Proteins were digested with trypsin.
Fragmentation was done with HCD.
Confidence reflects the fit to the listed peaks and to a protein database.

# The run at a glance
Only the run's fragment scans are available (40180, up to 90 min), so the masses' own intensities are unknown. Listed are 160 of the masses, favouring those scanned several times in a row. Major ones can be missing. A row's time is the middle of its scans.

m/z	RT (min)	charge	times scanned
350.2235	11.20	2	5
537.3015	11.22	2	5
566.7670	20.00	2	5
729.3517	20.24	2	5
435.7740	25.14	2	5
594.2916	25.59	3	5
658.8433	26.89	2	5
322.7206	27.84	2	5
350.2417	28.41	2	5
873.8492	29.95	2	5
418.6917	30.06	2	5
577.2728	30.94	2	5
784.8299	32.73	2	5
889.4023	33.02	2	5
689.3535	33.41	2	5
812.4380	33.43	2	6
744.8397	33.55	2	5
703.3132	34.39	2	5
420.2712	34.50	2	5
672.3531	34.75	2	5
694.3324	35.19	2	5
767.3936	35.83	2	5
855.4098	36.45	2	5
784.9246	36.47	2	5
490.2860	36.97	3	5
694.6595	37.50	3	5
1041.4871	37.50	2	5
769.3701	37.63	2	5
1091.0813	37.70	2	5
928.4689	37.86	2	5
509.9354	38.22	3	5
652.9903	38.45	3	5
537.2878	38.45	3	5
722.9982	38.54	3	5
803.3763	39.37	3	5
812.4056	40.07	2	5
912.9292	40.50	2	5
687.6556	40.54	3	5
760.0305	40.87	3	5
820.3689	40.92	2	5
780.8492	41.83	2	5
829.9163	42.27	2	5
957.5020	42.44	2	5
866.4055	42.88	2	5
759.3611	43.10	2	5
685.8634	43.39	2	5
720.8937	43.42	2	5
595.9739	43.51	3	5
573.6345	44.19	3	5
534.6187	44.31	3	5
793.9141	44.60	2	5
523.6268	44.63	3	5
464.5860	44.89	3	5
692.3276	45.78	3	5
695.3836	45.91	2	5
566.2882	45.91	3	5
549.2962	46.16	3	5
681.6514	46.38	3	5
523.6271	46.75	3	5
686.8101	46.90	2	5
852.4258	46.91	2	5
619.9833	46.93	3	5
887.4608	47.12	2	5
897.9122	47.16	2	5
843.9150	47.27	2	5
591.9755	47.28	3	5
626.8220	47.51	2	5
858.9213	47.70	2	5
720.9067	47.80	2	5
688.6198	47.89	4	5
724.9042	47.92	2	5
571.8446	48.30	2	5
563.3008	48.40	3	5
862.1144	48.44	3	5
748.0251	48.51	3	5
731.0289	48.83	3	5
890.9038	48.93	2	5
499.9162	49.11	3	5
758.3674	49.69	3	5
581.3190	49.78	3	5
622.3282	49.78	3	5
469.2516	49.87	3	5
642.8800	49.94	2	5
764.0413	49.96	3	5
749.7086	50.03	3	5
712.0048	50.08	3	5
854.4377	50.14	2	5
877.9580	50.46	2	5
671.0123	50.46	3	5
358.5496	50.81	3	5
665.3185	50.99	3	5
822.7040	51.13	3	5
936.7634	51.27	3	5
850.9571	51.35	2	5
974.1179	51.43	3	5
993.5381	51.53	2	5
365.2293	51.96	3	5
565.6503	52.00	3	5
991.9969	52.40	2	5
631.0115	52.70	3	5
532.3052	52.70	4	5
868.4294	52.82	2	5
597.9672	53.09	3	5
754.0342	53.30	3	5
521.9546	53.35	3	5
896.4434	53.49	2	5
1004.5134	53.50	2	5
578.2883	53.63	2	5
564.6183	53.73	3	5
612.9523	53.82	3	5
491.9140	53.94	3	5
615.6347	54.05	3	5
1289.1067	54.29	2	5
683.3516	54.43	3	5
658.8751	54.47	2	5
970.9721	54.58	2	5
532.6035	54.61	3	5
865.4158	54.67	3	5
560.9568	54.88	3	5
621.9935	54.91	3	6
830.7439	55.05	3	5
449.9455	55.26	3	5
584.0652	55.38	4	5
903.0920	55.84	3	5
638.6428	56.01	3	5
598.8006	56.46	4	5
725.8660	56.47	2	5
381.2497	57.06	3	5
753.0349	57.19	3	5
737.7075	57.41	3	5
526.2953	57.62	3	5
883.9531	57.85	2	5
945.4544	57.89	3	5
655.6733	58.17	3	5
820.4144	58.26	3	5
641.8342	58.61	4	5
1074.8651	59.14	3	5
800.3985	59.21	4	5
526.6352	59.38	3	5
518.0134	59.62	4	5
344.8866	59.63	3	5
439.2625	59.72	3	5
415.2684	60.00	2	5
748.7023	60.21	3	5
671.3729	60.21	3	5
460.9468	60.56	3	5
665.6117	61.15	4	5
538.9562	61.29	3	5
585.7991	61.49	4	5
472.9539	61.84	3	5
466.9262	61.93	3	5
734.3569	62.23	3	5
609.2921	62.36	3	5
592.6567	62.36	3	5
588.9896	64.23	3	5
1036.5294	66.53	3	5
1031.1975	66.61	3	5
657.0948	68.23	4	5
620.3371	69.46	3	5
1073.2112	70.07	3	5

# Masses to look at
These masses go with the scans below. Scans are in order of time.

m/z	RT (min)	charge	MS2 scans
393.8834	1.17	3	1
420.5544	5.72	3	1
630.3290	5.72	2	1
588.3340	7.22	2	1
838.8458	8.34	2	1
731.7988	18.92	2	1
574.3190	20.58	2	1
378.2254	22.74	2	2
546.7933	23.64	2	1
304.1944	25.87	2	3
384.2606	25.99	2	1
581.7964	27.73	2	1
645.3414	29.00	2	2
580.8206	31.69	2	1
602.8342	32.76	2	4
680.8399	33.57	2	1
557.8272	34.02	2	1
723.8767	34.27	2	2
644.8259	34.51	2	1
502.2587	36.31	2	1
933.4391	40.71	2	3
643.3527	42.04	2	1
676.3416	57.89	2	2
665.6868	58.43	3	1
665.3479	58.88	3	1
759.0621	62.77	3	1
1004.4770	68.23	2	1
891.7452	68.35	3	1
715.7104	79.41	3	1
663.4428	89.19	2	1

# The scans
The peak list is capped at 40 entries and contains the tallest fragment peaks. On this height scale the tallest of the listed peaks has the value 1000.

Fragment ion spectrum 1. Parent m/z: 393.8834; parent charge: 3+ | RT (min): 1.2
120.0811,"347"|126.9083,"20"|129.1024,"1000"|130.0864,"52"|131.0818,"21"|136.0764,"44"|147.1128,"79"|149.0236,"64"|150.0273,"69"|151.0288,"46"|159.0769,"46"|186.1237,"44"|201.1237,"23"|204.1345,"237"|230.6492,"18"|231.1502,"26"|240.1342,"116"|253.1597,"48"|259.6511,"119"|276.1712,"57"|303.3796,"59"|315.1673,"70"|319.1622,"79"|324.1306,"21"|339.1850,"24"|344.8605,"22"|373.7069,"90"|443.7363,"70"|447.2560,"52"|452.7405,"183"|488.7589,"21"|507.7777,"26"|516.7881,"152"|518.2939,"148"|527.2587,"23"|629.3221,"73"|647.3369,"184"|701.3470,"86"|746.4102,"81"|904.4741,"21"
Explained peaks: 120.0811: immonium F, 129.1024: y(1)-H2O, 130.0864: y(1)-NH3, 131.0818: int(GT-CO), 147.1128: y(1), 159.0769: int(GT), 186.1237: y(2)-H2O, 201.1237: int(TV), 204.1345: y(2), 259.6511: y(5)²⁺, 276.1712: b(2), 315.1673: y(6)-H2O²⁺, 319.1622: y(3), 344.8605: y(10)³⁺, 373.7069: y(7)²⁺, 443.7363: y(9)-H2O²⁺, 447.2560: y(4), 452.7405: y(9)²⁺, 488.7589: b(9)²⁺, 507.7777: y(10)-H2O²⁺, 516.7881: y(10)²⁺, 518.2939: y(5), 629.3221: y(6)-H2O, 647.3369: y(6), 746.4102: y(7), 904.4741: y(9)
Sequences that fit:
#1 FKGTVEAKDGK (99%)

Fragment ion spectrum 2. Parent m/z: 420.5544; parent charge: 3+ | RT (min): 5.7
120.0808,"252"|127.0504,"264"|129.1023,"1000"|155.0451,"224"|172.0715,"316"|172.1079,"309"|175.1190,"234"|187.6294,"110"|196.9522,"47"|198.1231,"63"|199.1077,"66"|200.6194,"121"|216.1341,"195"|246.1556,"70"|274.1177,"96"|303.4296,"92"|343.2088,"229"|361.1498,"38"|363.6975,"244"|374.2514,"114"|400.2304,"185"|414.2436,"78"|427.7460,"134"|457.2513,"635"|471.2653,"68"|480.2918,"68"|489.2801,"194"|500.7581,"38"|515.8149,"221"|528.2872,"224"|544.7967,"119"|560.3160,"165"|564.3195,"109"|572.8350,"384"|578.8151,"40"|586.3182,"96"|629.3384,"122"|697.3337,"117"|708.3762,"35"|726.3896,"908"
Explained peaks: 120.0808: immonium F, 155.0451: b(2)-NH3, 172.0715: b(2), 172.1079: y(3)²⁺, 175.1190: y(1), 198.1231: int(SK-H2O), 199.1077: int(PT), 200.6194: y(4)²⁺, 216.1341: int(SK), 246.1556: y(2), 343.2088: y(3), 363.6975: y(8)²⁺, 400.2304: y(4), 427.7460: y(9)²⁺, 457.2513: y(5), 471.2653: y(10)²⁺, 528.2872: y(6), 544.7967: y(11)²⁺, 629.3384: y(7), 708.3762: y(8)-H2O, 726.3896: y(8)
Sequences that fit:
#1 GNFSKPTAGGPAR (99%)

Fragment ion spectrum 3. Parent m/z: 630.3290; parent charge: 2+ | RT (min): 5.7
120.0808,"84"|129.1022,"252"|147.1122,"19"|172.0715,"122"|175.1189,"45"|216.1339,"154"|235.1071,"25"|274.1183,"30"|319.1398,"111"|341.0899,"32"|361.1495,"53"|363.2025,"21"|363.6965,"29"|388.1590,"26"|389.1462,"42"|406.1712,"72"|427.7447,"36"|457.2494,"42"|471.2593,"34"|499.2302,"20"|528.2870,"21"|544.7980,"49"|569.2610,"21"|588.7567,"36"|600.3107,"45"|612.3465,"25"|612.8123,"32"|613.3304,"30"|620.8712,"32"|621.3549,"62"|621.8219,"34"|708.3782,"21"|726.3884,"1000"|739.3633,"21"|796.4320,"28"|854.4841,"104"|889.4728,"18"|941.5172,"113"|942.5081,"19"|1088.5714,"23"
The same neutral mass as scan 2, at another charge and at about the same time. Recurring here: that scan's y(1), y(5), y(6), y(8), y(8)²⁺, y(9)²⁺, y(10)²⁺ and y(11)²⁺.
Explained peaks: 120.0808: immonium F, 172.0715: b(2), 175.1189: y(1), 216.1339: int(SK), 235.1071: int(FS), 319.1398: b(3), 363.2025: int(FSK), 363.6965: y(8)²⁺, 388.1590: b(4)-H2O, 389.1462: b(4)-NH3, 406.1712: b(4), 427.7447: y(9)²⁺, 457.2494: y(5), 471.2593: y(10)²⁺, 528.2870: y(6), 544.7980: y(11)²⁺, 708.3782: y(8)-H2O, 726.3884: y(8), 854.4841: y(9), 941.5172: y(10), 1088.5714: y(11)
Sequences that fit:
#1 GNFSKPTAGGPAR (99%)

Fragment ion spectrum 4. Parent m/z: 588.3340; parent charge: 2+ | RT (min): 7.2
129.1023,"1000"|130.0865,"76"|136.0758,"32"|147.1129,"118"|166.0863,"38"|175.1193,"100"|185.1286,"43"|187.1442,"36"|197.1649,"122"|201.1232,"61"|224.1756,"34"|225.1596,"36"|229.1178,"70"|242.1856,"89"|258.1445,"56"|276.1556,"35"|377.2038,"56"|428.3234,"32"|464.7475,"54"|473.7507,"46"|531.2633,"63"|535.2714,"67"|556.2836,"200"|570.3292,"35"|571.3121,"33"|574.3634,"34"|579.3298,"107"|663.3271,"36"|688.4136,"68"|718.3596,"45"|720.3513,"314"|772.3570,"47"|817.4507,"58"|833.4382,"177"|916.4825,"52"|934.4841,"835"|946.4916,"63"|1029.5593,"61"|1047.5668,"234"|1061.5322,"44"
Explained peaks: 129.1023: y(1)-H2O, 130.0865: y(1)-NH3, 147.1129: y(1), 224.1756: b(2)-H2O, 225.1596: b(2)-NH3, 242.1856: b(2), 258.1445: y(2)-H2O, 276.1556: y(2), 377.2038: y(3), 535.2714: y(5), 579.3298: p-H2O²⁺, 663.3271: y(6), 720.3513: y(7), 833.4382: y(8), 916.4825: y(9)-H2O, 934.4841: y(9), 1029.5593: b(10), 1047.5668: y(10)
Sequences that fit:
#1 KITIGQSATEK (99%)

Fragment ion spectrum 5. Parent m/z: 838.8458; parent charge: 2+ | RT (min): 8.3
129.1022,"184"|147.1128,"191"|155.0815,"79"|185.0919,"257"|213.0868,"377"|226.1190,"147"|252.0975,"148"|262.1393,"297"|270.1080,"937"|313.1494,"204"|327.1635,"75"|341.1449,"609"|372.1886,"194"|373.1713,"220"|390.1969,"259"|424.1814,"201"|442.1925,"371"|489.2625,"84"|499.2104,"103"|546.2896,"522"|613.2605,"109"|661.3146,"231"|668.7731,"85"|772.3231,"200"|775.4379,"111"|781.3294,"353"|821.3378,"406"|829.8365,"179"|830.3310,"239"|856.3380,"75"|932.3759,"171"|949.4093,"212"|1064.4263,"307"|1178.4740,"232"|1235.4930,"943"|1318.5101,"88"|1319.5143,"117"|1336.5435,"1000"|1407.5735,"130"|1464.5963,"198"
Explained peaks: 129.1022: y(1)-H2O, 147.1128: y(1), 155.0815: int(PG), 185.0919: a(2), 213.0868: b(2), 226.1190: int(PGA), 252.0975: b(3)-H2O, 262.1393: y(2), 270.1080: b(3), 313.1494: a(4), 327.1635: int(PGAT), 341.1449: b(4), 372.1886: y(3)-H2O, 373.1713: y(3)-NH3, 390.1969: y(3), 424.1814: b(5)-H2O, 442.1925: b(5), 489.2625: y(4), 499.2104: b(6), 546.2896: y(5), 613.2605: b(7), 661.3146: y(6), 668.7731: y(12)²⁺, 772.3231: y(15)-H2O²⁺, 781.3294: y(15)²⁺, 821.3378: y(7), 829.8365: p-H2O²⁺, 830.3310: p-NH3²⁺, 856.3380: b(9), 932.3759: y(8)-NH3, 949.4093: y(8), 1064.4263: y(9), 1178.4740: y(10), 1235.4930: y(11), 1319.5143: y(12)-NH3, 1336.5435: y(12), 1407.5735: y(13), 1464.5963: y(14)
Sequences that fit:
#1 DPGATGNDQC(+57.02)DGVQDK (99%)

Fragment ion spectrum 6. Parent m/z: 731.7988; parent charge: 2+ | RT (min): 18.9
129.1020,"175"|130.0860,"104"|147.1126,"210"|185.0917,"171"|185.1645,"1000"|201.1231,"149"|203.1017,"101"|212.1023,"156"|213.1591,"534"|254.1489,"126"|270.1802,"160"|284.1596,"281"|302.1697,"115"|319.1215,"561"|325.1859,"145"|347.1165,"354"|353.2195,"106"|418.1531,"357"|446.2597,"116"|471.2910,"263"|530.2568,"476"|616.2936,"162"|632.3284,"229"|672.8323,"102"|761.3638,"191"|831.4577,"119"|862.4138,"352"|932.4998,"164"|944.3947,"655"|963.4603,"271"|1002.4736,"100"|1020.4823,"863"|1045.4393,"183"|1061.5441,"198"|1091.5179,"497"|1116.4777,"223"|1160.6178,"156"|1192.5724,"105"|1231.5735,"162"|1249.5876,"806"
Explained peaks: 129.1020: y(1)-H2O, 130.0860: y(1)-NH3, 147.1126: y(1), 319.1215: a(2), 347.1165: b(2), 418.1531: b(3), 530.2568: y(5), 944.3947: y(9), 1045.4393: y(10), 1116.4777: y(11)
Sequences that fit:
#1 C(+57.02)WATPSDDPNDGK (90%)
Probable second peptide in the scan: VLGTAGTTEGEEAVK [z=2] - 213.1591: b(2), 270.1802: b(3), 446.2597: y(4), 761.3638: y(7), 862.4138: y(8), 963.4603: y(9), 1020.4823: y(10), 1091.5179: y(11), 1192.5724: y(12), 1249.5876: y(13)

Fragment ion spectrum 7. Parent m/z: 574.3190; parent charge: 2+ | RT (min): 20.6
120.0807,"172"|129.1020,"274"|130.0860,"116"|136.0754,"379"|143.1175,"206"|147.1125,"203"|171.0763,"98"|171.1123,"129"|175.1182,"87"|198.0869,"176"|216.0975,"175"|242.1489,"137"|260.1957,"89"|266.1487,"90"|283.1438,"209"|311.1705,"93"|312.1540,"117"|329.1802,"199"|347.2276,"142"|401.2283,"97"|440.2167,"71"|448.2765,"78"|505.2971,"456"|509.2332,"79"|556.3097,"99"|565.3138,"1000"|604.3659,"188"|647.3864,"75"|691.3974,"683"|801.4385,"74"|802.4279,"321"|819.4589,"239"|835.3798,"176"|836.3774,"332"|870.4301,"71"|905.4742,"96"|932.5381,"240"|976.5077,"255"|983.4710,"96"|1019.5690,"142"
Explained peaks: 129.1020: y(1)-H2O, 130.0860: y(1)-NH3, 147.1125: y(1), 198.0869: b(2)-H2O, 216.0975: b(2), 242.1489: int(LQ), 260.1957: y(2), 311.1705: b(3)-H2O, 312.1540: b(3)-NH3, 329.1802: b(3), 347.2276: y(3), 401.2283: y(8)-H2O²⁺, 440.2167: b(4)-NH3, 448.2765: y(4), 505.2971: y(5), 565.3138: p-H2O²⁺, 604.3659: y(6), 691.3974: y(7), 801.4385: y(8)-H2O, 802.4279: y(8)-NH3, 819.4589: y(8), 870.4301: b(9)-H2O, 932.5381: y(9), 1019.5690: y(10)
Sequences that fit:
#1 QSLQSVGTSLK (99%)

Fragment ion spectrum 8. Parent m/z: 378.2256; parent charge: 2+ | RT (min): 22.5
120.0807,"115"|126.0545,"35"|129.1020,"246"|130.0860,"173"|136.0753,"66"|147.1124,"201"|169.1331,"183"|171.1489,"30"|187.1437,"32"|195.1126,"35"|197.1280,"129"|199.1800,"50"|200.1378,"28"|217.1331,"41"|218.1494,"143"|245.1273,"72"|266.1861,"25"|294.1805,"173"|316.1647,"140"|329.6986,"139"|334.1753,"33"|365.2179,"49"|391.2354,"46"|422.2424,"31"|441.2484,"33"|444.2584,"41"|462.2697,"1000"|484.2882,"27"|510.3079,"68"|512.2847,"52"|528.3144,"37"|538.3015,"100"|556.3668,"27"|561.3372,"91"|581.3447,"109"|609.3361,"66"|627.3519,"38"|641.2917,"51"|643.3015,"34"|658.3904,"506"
Explained peaks: 120.0807: immonium F, 129.1020: y(1)-H2O, 130.0860: y(1)-NH3, 147.1124: y(1), 169.1331: int(PV-CO), 195.1126: b(2), 197.1280: int(PV), 200.1378: y(2)-H2O, 217.1331: int(PF-CO), 218.1494: y(2), 245.1273: int(PF), 266.1861: a(3), 294.1805: b(3), 316.1647: int(PFA), 329.6986: y(6)²⁺, 365.2179: y(3), 391.2354: b(4), 441.2484: int(PVPF), 444.2584: y(4)-H2O, 462.2697: y(4), 510.3079: a(5), 512.2847: int(PVPFA), 538.3015: b(5), 561.3372: y(5), 581.3447: a(6), 609.3361: b(6), 658.3904: y(6)
Sequences that fit:
#1 PPVPFAK (99%)

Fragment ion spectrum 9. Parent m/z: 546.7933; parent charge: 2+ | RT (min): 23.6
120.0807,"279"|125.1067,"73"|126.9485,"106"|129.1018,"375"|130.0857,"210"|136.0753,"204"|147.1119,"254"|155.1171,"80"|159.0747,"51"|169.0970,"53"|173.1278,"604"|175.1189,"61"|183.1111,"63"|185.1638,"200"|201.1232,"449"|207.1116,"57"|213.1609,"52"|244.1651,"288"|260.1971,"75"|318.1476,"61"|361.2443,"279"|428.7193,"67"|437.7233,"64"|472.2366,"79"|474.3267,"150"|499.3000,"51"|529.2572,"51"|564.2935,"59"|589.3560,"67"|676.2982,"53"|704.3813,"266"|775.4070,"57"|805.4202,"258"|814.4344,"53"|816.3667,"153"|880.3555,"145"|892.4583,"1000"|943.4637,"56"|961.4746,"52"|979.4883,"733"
Explained peaks: 129.1018: y(1)-H2O, 130.0857: y(1)-NH3, 147.1119: y(1), 173.1278: a(2), 183.1111: b(2)-H2O, 201.1232: b(2), 260.1971: y(2), 361.2443: y(3), 437.7233: y(8)-H2O²⁺, 474.3267: y(4), 589.3560: y(5), 704.3813: y(6), 805.4202: y(7), 892.4583: y(8), 961.4746: y(9)-H2O, 979.4883: y(9)
Sequences that fit:
#1 LSSTDDITIK (99%)

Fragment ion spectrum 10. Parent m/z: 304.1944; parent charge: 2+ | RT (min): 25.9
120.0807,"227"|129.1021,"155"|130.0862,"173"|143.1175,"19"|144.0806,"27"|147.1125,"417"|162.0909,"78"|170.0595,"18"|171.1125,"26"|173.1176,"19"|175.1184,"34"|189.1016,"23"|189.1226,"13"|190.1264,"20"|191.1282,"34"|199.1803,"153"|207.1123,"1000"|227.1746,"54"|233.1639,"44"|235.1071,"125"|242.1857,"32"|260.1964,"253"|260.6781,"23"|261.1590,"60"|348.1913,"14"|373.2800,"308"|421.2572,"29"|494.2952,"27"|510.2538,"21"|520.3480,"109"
Explained peaks: none
Sequences that fit: not identified

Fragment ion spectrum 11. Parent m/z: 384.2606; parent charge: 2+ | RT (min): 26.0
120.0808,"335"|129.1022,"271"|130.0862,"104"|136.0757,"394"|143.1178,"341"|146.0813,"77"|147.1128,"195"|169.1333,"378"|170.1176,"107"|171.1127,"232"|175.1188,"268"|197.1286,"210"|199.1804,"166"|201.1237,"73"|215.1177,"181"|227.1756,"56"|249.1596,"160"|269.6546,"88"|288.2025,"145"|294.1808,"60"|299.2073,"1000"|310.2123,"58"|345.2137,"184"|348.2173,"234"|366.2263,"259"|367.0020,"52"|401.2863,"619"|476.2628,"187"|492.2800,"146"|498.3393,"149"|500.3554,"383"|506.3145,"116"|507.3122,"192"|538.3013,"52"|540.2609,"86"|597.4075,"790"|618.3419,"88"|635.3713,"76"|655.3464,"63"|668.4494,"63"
Explained peaks: 143.1178: a(2), 169.1333: int(PV-CO), 171.1127: b(2), 175.1188: y(1), 197.1286: int(PV), 199.1804: int(LI-CO), 227.1756: int(LI), 288.2025: y(2), 299.2073: y(5)²⁺, 310.2123: int(PVL), 401.2863: y(3), 500.3554: y(4), 597.4075: y(5), 668.4494: y(6)
Sequences that fit:
#1 VAPVLIR (90%)

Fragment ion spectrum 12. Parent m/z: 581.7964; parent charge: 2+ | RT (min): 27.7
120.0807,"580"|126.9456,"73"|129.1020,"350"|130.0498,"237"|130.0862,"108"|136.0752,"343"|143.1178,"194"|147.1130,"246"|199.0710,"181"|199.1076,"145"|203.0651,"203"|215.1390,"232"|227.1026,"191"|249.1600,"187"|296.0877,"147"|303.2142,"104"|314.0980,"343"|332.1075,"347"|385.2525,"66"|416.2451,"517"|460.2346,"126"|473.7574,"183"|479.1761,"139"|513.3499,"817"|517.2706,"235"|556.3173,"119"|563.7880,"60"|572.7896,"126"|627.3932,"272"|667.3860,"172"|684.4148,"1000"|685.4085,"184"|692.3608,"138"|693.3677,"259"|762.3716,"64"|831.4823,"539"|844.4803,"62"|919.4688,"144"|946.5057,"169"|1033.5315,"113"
Explained peaks: 120.0807: immonium F, 129.1020: y(1)-H2O, 130.0498: b(1), 130.0862: y(1)-NH3, 147.1130: y(1), 199.0710: b(2)-H2O, 203.0651: int(SD), 303.2142: y(2), 314.0980: b(3)-H2O, 332.1075: b(3), 416.2451: y(7)²⁺, 473.7574: y(8)²⁺, 479.1761: b(4), 513.3499: y(4), 517.2706: y(9)²⁺, 572.7896: p-H2O²⁺, 627.3932: y(5), 667.3860: y(6)-NH3, 684.4148: y(6), 831.4823: y(7), 946.5057: y(8), 1033.5315: y(9)
Sequences that fit:
#1 (+42.01)-SSDFGNPLRK (99%)

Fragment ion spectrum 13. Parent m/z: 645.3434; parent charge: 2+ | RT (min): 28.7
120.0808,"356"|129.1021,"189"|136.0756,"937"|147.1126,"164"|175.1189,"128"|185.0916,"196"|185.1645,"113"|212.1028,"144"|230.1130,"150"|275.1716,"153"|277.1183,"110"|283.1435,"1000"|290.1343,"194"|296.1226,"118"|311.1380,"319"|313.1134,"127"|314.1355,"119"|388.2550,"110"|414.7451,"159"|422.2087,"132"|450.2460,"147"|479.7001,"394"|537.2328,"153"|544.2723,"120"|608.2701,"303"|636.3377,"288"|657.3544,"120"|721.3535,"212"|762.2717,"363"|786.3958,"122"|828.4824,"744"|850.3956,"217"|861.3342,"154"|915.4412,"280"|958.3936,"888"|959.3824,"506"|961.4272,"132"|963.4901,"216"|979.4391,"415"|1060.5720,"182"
Explained peaks: 129.1021: y(1)-H2O, 147.1126: y(1), 212.1028: b(2)-H2O, 230.1130: b(2), 275.1716: y(2), 314.1355: b(3)-NH3, 388.2550: y(3), 414.7451: y(7)²⁺, 636.3377: p-H2O²⁺, 828.4824: y(7), 1060.5720: y(9)
Sequences that fit:
#1 QTTMPTEIIQK (99%)
Probable second peptide in the scan: YFEELADM(+15.99)QK [z=2] - 311.1380: b(2), 422.2087: y(3), 537.2328: y(4), 608.2701: y(5), 721.3535: y(6), 850.3956: y(7), 979.4391: y(8)

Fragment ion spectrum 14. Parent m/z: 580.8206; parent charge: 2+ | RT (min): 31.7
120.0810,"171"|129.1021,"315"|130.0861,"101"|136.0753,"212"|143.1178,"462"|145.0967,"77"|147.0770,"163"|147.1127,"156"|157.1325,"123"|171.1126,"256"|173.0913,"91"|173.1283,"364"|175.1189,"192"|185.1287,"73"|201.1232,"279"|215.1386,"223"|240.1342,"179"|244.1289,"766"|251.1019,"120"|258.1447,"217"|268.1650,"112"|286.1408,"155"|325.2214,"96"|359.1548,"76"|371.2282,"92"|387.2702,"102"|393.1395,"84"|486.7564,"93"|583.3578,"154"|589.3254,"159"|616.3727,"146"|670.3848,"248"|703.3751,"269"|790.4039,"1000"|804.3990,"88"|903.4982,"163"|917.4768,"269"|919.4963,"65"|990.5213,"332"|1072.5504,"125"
Explained peaks: 143.1178: a(2), 171.1126: b(2), 173.1283: int(LS-CO), 175.1189: y(1), 201.1232: int(LS), 240.1342: b(3)-H2O, 258.1447: b(3), 371.2282: b(4), 387.2702: y(3), 486.7564: y(9)-H2O²⁺, 589.3254: y(5), 703.3751: y(6), 790.4039: y(7), 990.5213: y(9)
Sequences that fit:
#1 GLSLSNSDVIR (90%)

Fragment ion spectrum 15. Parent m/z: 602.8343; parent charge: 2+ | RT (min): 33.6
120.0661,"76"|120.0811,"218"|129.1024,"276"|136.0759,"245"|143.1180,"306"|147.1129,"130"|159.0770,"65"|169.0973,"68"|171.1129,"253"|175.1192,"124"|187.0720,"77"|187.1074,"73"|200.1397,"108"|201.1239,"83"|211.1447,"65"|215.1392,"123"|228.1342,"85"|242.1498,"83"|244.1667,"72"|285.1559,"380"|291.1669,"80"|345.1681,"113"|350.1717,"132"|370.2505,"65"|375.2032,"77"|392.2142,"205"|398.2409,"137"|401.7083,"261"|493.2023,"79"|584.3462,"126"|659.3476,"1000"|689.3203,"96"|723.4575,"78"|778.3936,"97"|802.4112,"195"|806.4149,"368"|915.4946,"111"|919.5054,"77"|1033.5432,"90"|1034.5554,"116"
Explained peaks: 120.0811: immonium F, 143.1180: a(2), 159.0770: int(GT), 169.0973: int(PA), 171.1129: b(2), 175.1192: y(1), 200.1397: int(NL-CO), 228.1342: int(NL), 285.1559: b(3), 375.2032: int(NLF), 398.2409: b(4), 659.3476: y(7), 806.4149: y(8), 919.5054: y(9), 1033.5432: y(10), 1034.5554: y(10)+i
Sequences that fit:
#1 AVNLFPAGTASR with an M+1 precursor (80%)
#2 other (20%)

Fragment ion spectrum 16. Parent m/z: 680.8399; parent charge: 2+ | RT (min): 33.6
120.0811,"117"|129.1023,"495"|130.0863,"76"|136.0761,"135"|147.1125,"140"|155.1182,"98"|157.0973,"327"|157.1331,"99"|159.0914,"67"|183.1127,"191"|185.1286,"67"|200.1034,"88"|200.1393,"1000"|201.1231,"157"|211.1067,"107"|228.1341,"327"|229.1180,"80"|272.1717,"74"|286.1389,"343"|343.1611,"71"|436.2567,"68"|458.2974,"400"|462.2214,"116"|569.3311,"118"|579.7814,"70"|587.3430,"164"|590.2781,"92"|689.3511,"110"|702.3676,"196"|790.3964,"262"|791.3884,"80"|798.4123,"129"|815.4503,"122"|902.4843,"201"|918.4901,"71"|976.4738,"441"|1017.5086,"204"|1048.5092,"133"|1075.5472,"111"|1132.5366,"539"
Explained peaks: 129.1023: y(1)-H2O, 130.0863: y(1)-NH3, 147.1125: y(1), 183.1127: int(SI-H2O), 200.1393: a(2), 201.1231: int(SI), 211.1067: b(2)-NH3, 228.1341: b(2), 229.1180: int(LD), 343.1611: b(3), 458.2974: y(4), 569.3311: y(5)-H2O, 587.3430: y(5), 702.3676: y(6), 815.4503: y(7), 902.4843: y(8), 1017.5086: y(9), 1132.5366: y(10)
Sequences that fit:
#1 NLDDSIDEPTLK with an M+1 precursor (99%)

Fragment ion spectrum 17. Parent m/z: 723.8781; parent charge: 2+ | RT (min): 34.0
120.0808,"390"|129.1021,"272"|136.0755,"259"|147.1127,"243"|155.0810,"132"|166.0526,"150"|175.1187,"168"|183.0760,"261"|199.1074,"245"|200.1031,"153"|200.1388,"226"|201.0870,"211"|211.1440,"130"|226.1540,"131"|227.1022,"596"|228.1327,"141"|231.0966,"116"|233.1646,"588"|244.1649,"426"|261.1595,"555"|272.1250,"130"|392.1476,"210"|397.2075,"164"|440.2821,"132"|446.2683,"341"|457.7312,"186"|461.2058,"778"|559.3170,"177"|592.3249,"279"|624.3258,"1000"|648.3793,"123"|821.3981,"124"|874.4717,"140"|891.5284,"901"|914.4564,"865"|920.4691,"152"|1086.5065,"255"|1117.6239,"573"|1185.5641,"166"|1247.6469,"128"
Explained peaks: 129.1021: y(1)-H2O, 147.1127: y(1), 183.0760: b(2)-H2O, 201.0870: b(2), 226.1540: y(2)-H2O, 244.1649: y(2), 440.2821: y(4), 446.2683: y(9)²⁺, 559.3170: y(11)²⁺, 891.5284: y(9), 1086.5065: b(11)-H2O, 1117.6239: y(11)
Sequences that fit:
#1 EAEPEPSGPLPVPK (90%)

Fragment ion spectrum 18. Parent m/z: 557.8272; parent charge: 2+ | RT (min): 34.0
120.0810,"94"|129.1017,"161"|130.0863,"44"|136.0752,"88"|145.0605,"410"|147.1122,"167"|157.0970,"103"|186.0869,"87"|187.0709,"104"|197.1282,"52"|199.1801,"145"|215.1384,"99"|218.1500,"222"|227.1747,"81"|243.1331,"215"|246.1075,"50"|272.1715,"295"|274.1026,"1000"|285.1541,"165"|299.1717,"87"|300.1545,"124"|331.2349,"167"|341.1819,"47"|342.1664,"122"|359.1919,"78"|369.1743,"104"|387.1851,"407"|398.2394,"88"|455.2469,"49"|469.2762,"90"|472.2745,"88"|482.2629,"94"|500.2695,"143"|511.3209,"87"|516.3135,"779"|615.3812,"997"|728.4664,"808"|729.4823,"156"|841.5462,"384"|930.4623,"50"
Explained peaks: 129.1017: y(1)-H2O, 130.0863: y(1)-NH3, 145.0605: b(2), 147.1122: y(1), 157.0970: int(VG), 186.0869: int(GQ), 187.0709: int(GE), 199.1801: int(LL-CO), 215.1384: int(EL-CO), 218.1500: y(2), 227.1747: int(LL), 243.1331: int(EL), 246.1075: a(3), 274.1026: b(3), 285.1541: int(VGQ), 299.1717: int(GQI), 300.1545: int(GEL), 331.2349: y(3), 359.1919: a(4), 369.1743: b(4)-H2O, 387.1851: b(4), 398.2394: int(LVGQ), 472.2745: a(5), 482.2629: b(5)-H2O, 500.2695: b(5), 516.3135: y(5), 615.3812: y(6), 728.4664: y(7), 841.5462: y(8)
Sequences that fit:
#1 SGELLVGQIAK (99%)

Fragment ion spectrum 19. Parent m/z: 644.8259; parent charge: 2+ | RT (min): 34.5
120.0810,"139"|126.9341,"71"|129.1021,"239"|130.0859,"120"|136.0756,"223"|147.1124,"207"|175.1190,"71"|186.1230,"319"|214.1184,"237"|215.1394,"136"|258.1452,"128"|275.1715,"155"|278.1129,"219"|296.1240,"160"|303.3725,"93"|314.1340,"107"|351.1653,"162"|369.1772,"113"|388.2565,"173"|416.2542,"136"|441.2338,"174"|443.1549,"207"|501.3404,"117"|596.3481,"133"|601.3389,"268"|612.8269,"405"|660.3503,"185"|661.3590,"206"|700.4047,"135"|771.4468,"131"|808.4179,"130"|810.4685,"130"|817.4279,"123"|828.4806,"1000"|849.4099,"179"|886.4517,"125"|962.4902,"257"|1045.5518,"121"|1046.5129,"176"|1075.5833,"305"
Against scan 13, the neutral mass is about 1.03 Da lighter. Recurring here: scan 13's y(1), y(2), y(3) and y(7).
Explained peaks: 129.1021: y(1)-H2O, 130.0859: y(1)-NH3, 147.1124: y(1), 258.1452: y(2)-NH3, 275.1715: y(2), 296.1240: b(3)-H2O, 314.1340: b(3), 388.2565: y(3), 441.2338: int(PTEI), 443.1549: b(4)-H2O, 501.3404: y(4), 612.8269: p-CH4SO²⁺, 810.4685: y(7)-H2O, 828.4806: y(7)
Sequences that fit:
#1 (-17.03)-QTTM(+15.99)PTEIIQK (99%)

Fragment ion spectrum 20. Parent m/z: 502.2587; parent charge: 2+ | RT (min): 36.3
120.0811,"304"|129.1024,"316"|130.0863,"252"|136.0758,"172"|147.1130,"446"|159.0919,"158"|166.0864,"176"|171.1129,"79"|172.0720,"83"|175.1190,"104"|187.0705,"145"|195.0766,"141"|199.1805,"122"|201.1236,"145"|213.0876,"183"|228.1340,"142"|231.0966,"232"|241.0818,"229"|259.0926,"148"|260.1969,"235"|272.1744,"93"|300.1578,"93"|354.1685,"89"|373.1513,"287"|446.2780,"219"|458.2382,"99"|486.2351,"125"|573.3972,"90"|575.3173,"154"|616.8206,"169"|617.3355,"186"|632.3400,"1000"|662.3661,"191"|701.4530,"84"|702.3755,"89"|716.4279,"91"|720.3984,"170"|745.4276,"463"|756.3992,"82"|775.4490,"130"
Explained peaks: 129.1024: y(1)-H2O, 130.0863: y(1)-NH3, 147.1130: y(1), 159.0919: immonium W, 171.1129: int(LG), 187.0705: int(GE), 231.0966: a(2), 241.0818: b(2)-H2O, 259.0926: b(2), 260.1969: y(2), 300.1578: int(ELG), 354.1685: b(3)-H2O, 373.1513: int(GEW), 446.2780: y(3), 486.2351: int(LGEW), 575.3173: y(4), 632.3400: y(5), 745.4276: y(6)
Sequences that fit:
#1 EELGEWIK (99%)

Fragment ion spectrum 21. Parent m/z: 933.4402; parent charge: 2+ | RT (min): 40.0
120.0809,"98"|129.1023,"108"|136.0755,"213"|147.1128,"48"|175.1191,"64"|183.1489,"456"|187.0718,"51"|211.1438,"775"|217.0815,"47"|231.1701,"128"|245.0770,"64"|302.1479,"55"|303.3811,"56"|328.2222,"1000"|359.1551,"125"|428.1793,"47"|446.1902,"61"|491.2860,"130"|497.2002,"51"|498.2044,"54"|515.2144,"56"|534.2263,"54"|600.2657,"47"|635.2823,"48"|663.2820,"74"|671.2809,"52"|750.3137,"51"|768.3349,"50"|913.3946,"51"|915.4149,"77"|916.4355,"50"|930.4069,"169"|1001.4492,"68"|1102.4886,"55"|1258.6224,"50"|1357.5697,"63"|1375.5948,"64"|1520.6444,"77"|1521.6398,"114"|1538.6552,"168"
Explained peaks: 136.0755: immonium Y, 183.1489: int(PL-CO), 187.0718: int(DA), 211.1438: int(PL), 217.0815: int(TD), 231.1701: y(2), 328.2222: y(3), 359.1551: int(ATDA), 491.2860: y(4), 600.2657: b(5), 913.3946: b(8)-NH3, 930.4069: b(8), 1001.4492: b(9), 1102.4886: b(10), 1357.5697: b(13)-H2O, 1375.5948: b(13), 1520.6444: b(14)-H2O, 1521.6398: b(14)-NH3, 1538.6552: b(14)
Sequences that fit:
#1 NKDNQC(+57.02)GIATDASYPLV (90%)

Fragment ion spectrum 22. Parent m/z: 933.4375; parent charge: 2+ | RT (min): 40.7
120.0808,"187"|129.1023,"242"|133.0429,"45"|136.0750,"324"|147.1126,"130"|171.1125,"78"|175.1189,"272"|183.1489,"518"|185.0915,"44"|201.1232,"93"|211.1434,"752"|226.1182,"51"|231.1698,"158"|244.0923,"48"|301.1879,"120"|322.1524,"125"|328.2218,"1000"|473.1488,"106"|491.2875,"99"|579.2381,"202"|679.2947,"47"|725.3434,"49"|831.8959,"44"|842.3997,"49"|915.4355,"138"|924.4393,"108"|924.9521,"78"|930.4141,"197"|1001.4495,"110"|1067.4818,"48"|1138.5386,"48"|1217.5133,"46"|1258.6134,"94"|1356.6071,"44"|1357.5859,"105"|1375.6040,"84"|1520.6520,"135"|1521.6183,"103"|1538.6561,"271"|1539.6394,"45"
The same precursor as scan 21. Shared peaks include scan 21's b(8), b(9), b(13), b(14), y(2), y(3) and y(4).
Explained peaks: 133.0429: immonium C(cam), 136.0750: immonium Y, 171.1125: int(GI), 183.1489: int(PL-CO), 211.1434: int(PL), 226.1182: b(2)-NH3, 231.1698: y(2), 328.2218: y(3), 491.2875: y(4), 679.2947: b(13)-H2O²⁺, 924.4393: p-H2O²⁺, 930.4141: b(8), 1001.4495: b(9), 1217.5133: b(11), 1357.5859: b(13)-H2O, 1375.6040: b(13), 1520.6520: b(14)-H2O, 1521.6183: b(14)-NH3, 1538.6561: b(14)
Sequences that fit:
#1 NKDNQC(+57.02)GIATDASYPLV (90%)

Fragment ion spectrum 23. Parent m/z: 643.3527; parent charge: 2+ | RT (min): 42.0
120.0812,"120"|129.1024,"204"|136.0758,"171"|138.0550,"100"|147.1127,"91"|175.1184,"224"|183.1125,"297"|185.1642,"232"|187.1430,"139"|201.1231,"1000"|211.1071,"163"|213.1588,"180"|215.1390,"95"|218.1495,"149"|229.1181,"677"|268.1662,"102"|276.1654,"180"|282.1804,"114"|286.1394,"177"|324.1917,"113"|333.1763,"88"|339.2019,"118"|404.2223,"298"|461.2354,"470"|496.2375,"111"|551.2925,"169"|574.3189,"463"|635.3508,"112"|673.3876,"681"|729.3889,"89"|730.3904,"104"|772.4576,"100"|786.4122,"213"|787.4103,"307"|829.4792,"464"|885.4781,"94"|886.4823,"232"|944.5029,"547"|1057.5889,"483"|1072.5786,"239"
Explained peaks: 129.1024: y(1)-H2O, 147.1127: y(1), 185.1642: int(VL-CO), 201.1231: a(2), 211.1071: b(2)-H2O, 213.1588: int(VL), 218.1495: y(2), 229.1181: b(2), 286.1394: int(LDG), 324.1917: b(3)-H2O, 333.1763: y(3), 461.2354: y(5), 496.2375: b(5)-H2O, 574.3189: y(6), 673.3876: y(7), 772.4576: y(8), 829.4792: y(9), 944.5029: y(10), 1057.5889: y(11)
Sequences that fit:
#1 EVLDGVVLGADAK (99%)

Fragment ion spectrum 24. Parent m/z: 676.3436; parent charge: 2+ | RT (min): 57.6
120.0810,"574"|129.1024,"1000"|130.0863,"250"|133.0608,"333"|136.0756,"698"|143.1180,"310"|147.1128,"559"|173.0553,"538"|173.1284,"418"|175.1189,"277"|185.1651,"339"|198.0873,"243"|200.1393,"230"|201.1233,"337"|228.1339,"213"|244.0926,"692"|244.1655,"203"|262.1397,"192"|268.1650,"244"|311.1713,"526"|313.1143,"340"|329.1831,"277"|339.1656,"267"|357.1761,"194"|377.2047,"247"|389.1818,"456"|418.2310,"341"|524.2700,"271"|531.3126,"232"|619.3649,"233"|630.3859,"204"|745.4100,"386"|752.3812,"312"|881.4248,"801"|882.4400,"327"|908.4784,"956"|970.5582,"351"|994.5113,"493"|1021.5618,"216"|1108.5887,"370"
Explained peaks: 129.1024: y(1)-H2O, 130.0863: y(1)-NH3, 136.0756: immonium Y, 147.1128: y(1), 173.0553: b(2), 244.0926: b(3), 262.1397: y(2), 313.1143: b(4)-H2O, 329.1831: int(GASL), 418.2310: y(4), 531.3126: y(5), 630.3859: y(6), 745.4100: y(7), 908.4784: y(8), 1021.5618: y(9), 1108.5887: y(10)
Sequences that fit:
#1 DGASLYDVLGVDK (99%)

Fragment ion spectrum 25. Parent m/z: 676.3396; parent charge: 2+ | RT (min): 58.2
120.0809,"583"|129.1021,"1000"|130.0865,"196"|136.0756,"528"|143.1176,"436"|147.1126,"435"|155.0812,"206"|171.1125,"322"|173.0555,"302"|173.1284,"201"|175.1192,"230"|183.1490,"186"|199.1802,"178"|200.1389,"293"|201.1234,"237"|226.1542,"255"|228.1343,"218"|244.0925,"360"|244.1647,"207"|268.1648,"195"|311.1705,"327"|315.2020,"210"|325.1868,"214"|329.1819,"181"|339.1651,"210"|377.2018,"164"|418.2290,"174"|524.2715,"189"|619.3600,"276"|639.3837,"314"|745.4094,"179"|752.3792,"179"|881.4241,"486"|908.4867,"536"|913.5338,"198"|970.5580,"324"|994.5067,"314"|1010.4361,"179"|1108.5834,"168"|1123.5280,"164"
The same precursor as scan 24. Shared peaks include scan 24's b(2), b(3), y(1), y(4), y(7) and y(10).
Explained peaks: 129.1021: y(1)-H2O, 130.0865: y(1)-NH3, 136.0756: immonium Y, 147.1126: y(1), 173.0555: b(2), 244.0925: b(3), 329.1819: int(GASL), 418.2290: y(4), 745.4094: y(7), 1108.5834: y(10)
Sequences that fit:
#1 DGASLYDVLGVDK (99%)

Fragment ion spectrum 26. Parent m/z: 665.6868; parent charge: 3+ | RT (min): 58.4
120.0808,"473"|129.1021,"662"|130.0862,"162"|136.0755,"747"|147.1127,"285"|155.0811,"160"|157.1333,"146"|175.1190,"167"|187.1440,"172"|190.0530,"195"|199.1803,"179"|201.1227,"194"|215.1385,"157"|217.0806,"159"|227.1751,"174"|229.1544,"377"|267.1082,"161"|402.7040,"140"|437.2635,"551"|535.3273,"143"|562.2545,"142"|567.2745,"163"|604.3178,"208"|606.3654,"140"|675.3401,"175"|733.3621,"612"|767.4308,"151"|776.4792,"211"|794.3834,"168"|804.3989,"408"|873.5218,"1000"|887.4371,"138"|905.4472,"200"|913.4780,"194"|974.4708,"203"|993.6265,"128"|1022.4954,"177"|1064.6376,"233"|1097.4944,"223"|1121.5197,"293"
Explained peaks: 120.0808: immonium F, 129.1021: y(1)-H2O, 130.0862: y(1)-NH3, 147.1127: y(1), 155.0811: int(PG), 201.1227: y(2)-NH3, 217.0806: int(SE), 402.7040: b(7)²⁺, 437.2635: y(9)²⁺, 535.3273: y(5), 604.3178: b(5), 606.3654: y(6), 733.3621: b(6), 804.3989: b(7), 873.5218: y(9), 887.4371: b(8)-H2O, 905.4472: b(8), 974.4708: b(9)-H2O, 1121.5197: b(10)
Sequences that fit:
#1 RQTFAEATSEPGLAFVAAK with an M+1 precursor (99%)

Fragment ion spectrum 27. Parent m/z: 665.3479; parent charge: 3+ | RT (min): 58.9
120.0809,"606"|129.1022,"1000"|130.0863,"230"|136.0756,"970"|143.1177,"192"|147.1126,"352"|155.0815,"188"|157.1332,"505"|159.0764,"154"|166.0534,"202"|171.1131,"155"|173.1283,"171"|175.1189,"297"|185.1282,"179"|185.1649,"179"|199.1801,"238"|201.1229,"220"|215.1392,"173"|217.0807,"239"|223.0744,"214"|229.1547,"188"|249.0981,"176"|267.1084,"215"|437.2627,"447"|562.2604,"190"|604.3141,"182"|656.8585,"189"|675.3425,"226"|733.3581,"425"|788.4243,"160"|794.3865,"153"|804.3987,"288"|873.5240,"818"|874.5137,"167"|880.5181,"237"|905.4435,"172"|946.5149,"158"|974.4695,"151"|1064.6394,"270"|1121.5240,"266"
Explained peaks: 120.0809: immonium F, 129.1022: y(1)-H2O, 130.0863: y(1)-NH3, 147.1126: y(1), 201.1229: y(2)-NH3, 437.2627: y(9)²⁺, 604.3141: b(5), 733.3581: b(6), 804.3987: b(7), 873.5240: y(9), 905.4435: b(8), 974.4695: b(9)-H2O, 1121.5240: b(10)
Sequences that fit:
#1 RQTFAEATSEPGLAFVAAK (90%)

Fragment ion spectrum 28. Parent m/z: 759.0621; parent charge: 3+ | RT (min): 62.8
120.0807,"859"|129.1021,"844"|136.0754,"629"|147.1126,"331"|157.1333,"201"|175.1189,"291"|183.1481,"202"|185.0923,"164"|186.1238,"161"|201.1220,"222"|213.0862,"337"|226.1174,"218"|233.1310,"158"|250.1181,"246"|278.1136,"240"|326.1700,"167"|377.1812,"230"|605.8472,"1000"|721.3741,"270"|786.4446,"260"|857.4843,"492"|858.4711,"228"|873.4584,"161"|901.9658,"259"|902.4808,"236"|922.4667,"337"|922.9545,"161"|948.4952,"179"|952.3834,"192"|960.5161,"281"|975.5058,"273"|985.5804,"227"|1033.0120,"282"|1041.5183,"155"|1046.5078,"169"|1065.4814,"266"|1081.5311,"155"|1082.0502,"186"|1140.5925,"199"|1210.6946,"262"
Explained peaks: 120.0807: immonium F, 136.0754: immonium Y, 175.1189: y(1), 183.1481: a(2), 185.0923: int(PD-CO), 213.0862: int(PD), 226.1174: int(PQ), 326.1700: b(3), 605.8472: y(11)²⁺, 786.4446: y(7), 857.4843: y(8), 858.4711: y(15)²⁺, 901.9658: y(16)²⁺, 975.5058: y(17)²⁺, 985.5804: y(9), 1033.0120: y(18)²⁺, 1065.4814: b(9), 1081.5311: y(19)²⁺, 1210.6946: y(11)
Sequences that fit:
#1 LPDFSQYVDPQKANADVVLR (99%)

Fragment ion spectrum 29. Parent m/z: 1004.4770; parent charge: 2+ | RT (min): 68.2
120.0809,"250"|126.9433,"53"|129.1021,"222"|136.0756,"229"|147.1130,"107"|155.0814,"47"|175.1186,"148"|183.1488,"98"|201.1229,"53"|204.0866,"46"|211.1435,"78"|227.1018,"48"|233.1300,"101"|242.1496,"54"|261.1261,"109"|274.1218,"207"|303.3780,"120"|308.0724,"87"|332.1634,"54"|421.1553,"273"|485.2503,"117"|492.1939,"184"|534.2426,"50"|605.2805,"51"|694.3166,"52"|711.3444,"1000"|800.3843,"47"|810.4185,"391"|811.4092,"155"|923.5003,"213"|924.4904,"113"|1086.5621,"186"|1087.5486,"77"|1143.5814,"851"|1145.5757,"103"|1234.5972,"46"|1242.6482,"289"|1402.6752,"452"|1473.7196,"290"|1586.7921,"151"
Explained peaks: 120.0809: immonium F, 136.0756: immonium Y, 175.1186: y(1), 227.1018: int(PE), 233.1300: int(M(+15.99)L-CO), 261.1261: int(M(+15.99)L), 274.1218: b(2), 308.0724: int(C(+57.02)M(+15.99)), 332.1634: int(M(+15.99)LA), 421.1553: b(3), 485.2503: y(3), 492.1939: int(C(+57.02)M(+15.99)LA), 534.2426: b(4), 605.2805: b(5), 694.3166: y(5)-NH3, 711.3444: y(5), 800.3843: b(7)-CH4SO, 810.4185: y(6), 923.5003: y(7), 1086.5621: y(8), 1143.5814: y(9), 1242.6482: y(10), 1402.6752: y(11), 1473.7196: y(12), 1586.7921: y(13)
Sequences that fit:
#1 IC(+57.02)M(+15.99)LAC(+57.02)VGYIVPEYFR with an M+1 precursor (99%)

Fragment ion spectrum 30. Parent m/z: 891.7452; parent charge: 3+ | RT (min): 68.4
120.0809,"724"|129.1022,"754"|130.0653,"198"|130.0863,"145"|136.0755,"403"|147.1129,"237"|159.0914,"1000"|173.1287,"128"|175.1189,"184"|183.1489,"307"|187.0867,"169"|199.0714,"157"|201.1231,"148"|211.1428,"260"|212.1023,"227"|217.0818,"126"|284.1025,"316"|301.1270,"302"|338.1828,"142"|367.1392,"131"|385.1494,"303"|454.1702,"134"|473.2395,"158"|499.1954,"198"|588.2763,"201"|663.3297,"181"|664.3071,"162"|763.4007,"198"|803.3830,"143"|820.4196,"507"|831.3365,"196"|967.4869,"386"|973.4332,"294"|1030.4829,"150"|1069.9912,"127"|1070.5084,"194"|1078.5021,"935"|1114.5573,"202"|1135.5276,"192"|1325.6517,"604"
Explained peaks: 120.0809: immonium F, 129.1022: y(1)-H2O, 130.0863: y(1)-NH3, 147.1129: y(1), 159.0914: immonium W, 183.1489: int(PL-CO), 199.0714: b(2)-H2O, 211.1428: int(PL), 212.1023: int(NP), 217.0818: b(2), 301.1270: int(WN), 385.1494: b(3)-H2O, 473.2395: int(PLFD), 499.1954: b(4)-H2O, 663.3297: y(11)²⁺, 763.4007: y(6), 820.4196: y(7), 967.4869: y(8), 973.4332: y(16)²⁺, 1069.9912: y(18)-NH3²⁺, 1078.5021: y(18)²⁺, 1114.5573: y(9), 1135.5276: y(19)²⁺, 1325.6517: y(11)
Sequences that fit:
#1 ESWNPLFDDENPNFFGPEDFKK with an M+1 precursor (90%)

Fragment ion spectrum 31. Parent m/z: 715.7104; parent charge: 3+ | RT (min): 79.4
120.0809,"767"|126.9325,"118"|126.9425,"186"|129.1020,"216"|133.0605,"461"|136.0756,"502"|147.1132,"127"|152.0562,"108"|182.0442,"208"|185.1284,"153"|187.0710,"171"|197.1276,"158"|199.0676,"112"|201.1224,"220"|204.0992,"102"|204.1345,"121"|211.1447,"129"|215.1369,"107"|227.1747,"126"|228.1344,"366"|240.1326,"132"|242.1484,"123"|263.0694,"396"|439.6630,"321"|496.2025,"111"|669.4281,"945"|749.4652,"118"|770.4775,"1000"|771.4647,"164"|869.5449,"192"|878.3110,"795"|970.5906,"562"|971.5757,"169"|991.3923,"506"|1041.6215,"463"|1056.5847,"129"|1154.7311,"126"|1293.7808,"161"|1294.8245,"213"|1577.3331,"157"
Explained peaks: 129.1020: y(1)-H2O, 147.1132: y(1), 185.1284: int(LA), 201.1224: int(TV), 204.1345: y(2), 227.1747: int(LL), 240.1326: int(PAA), 263.0694: b(2), 669.4281: y(7), 770.4775: y(8), 869.5449: y(9), 878.3110: b(8), 970.5906: y(10), 991.3923: b(9), 1041.6215: y(11)
Sequences that fit:
#1 DM(+15.99)SAEAQELLATVTPAALLGK (99%)

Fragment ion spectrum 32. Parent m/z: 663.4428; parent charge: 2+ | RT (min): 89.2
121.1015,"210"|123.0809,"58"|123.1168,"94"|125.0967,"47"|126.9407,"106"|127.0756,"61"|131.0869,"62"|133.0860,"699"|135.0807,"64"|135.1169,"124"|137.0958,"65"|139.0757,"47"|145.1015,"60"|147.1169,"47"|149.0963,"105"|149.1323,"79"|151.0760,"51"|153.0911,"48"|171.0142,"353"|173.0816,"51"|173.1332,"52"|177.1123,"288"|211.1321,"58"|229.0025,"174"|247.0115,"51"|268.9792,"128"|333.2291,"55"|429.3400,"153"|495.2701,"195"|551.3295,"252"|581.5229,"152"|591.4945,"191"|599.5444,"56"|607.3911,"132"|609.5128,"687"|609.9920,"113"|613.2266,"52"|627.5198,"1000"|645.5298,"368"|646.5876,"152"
Explained peaks: none
Sequences that fit: no peptide assigned

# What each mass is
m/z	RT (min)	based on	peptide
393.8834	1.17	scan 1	FKGTVEAKDGK
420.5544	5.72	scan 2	GNFSKPTAGGPAR
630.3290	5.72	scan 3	GNFSKPTAGGPAR
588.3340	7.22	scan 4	KITIGQSATEK
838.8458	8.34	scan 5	DPGATGNDQC(+57.02)DGVQDK
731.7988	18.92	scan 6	C(+57.02)WATPSDDPNDGK
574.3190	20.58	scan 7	QSLQSVGTSLK
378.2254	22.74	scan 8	PPVPFAK
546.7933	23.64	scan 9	LSSTDDITIK
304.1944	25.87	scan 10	no label
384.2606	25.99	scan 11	VAPVLIR
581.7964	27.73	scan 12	(+42.01)-SSDFGNPLRK
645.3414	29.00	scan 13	QTTMPTEIIQK
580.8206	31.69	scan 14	GLSLSNSDVIR
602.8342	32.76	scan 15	AVNLFPAGTASR with an M+1 precursor (uncertain)
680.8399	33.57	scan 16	NLDDSIDEPTLK with an M+1 precursor
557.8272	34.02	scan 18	SGELLVGQIAK
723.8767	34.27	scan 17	EAEPEPSGPLPVPK
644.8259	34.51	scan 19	(-17.03)-QTTM(+15.99)PTEIIQK
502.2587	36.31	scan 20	EELGEWIK
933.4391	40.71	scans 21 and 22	NKDNQC(+57.02)GIATDASYPLV
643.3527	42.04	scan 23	EVLDGVVLGADAK
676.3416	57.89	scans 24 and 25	DGASLYDVLGVDK
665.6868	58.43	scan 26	RQTFAEATSEPGLAFVAAK with an M+1 precursor
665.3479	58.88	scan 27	RQTFAEATSEPGLAFVAAK
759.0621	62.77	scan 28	LPDFSQYVDPQKANADVVLR
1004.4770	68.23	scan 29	IC(+57.02)M(+15.99)LAC(+57.02)VGYIVPEYFR with an M+1 precursor
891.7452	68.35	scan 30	ESWNPLFDDENPNFFGPEDFKK with an M+1 precursor
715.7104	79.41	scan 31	DM(+15.99)SAEAQELLATVTPAALLGK
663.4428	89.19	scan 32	no label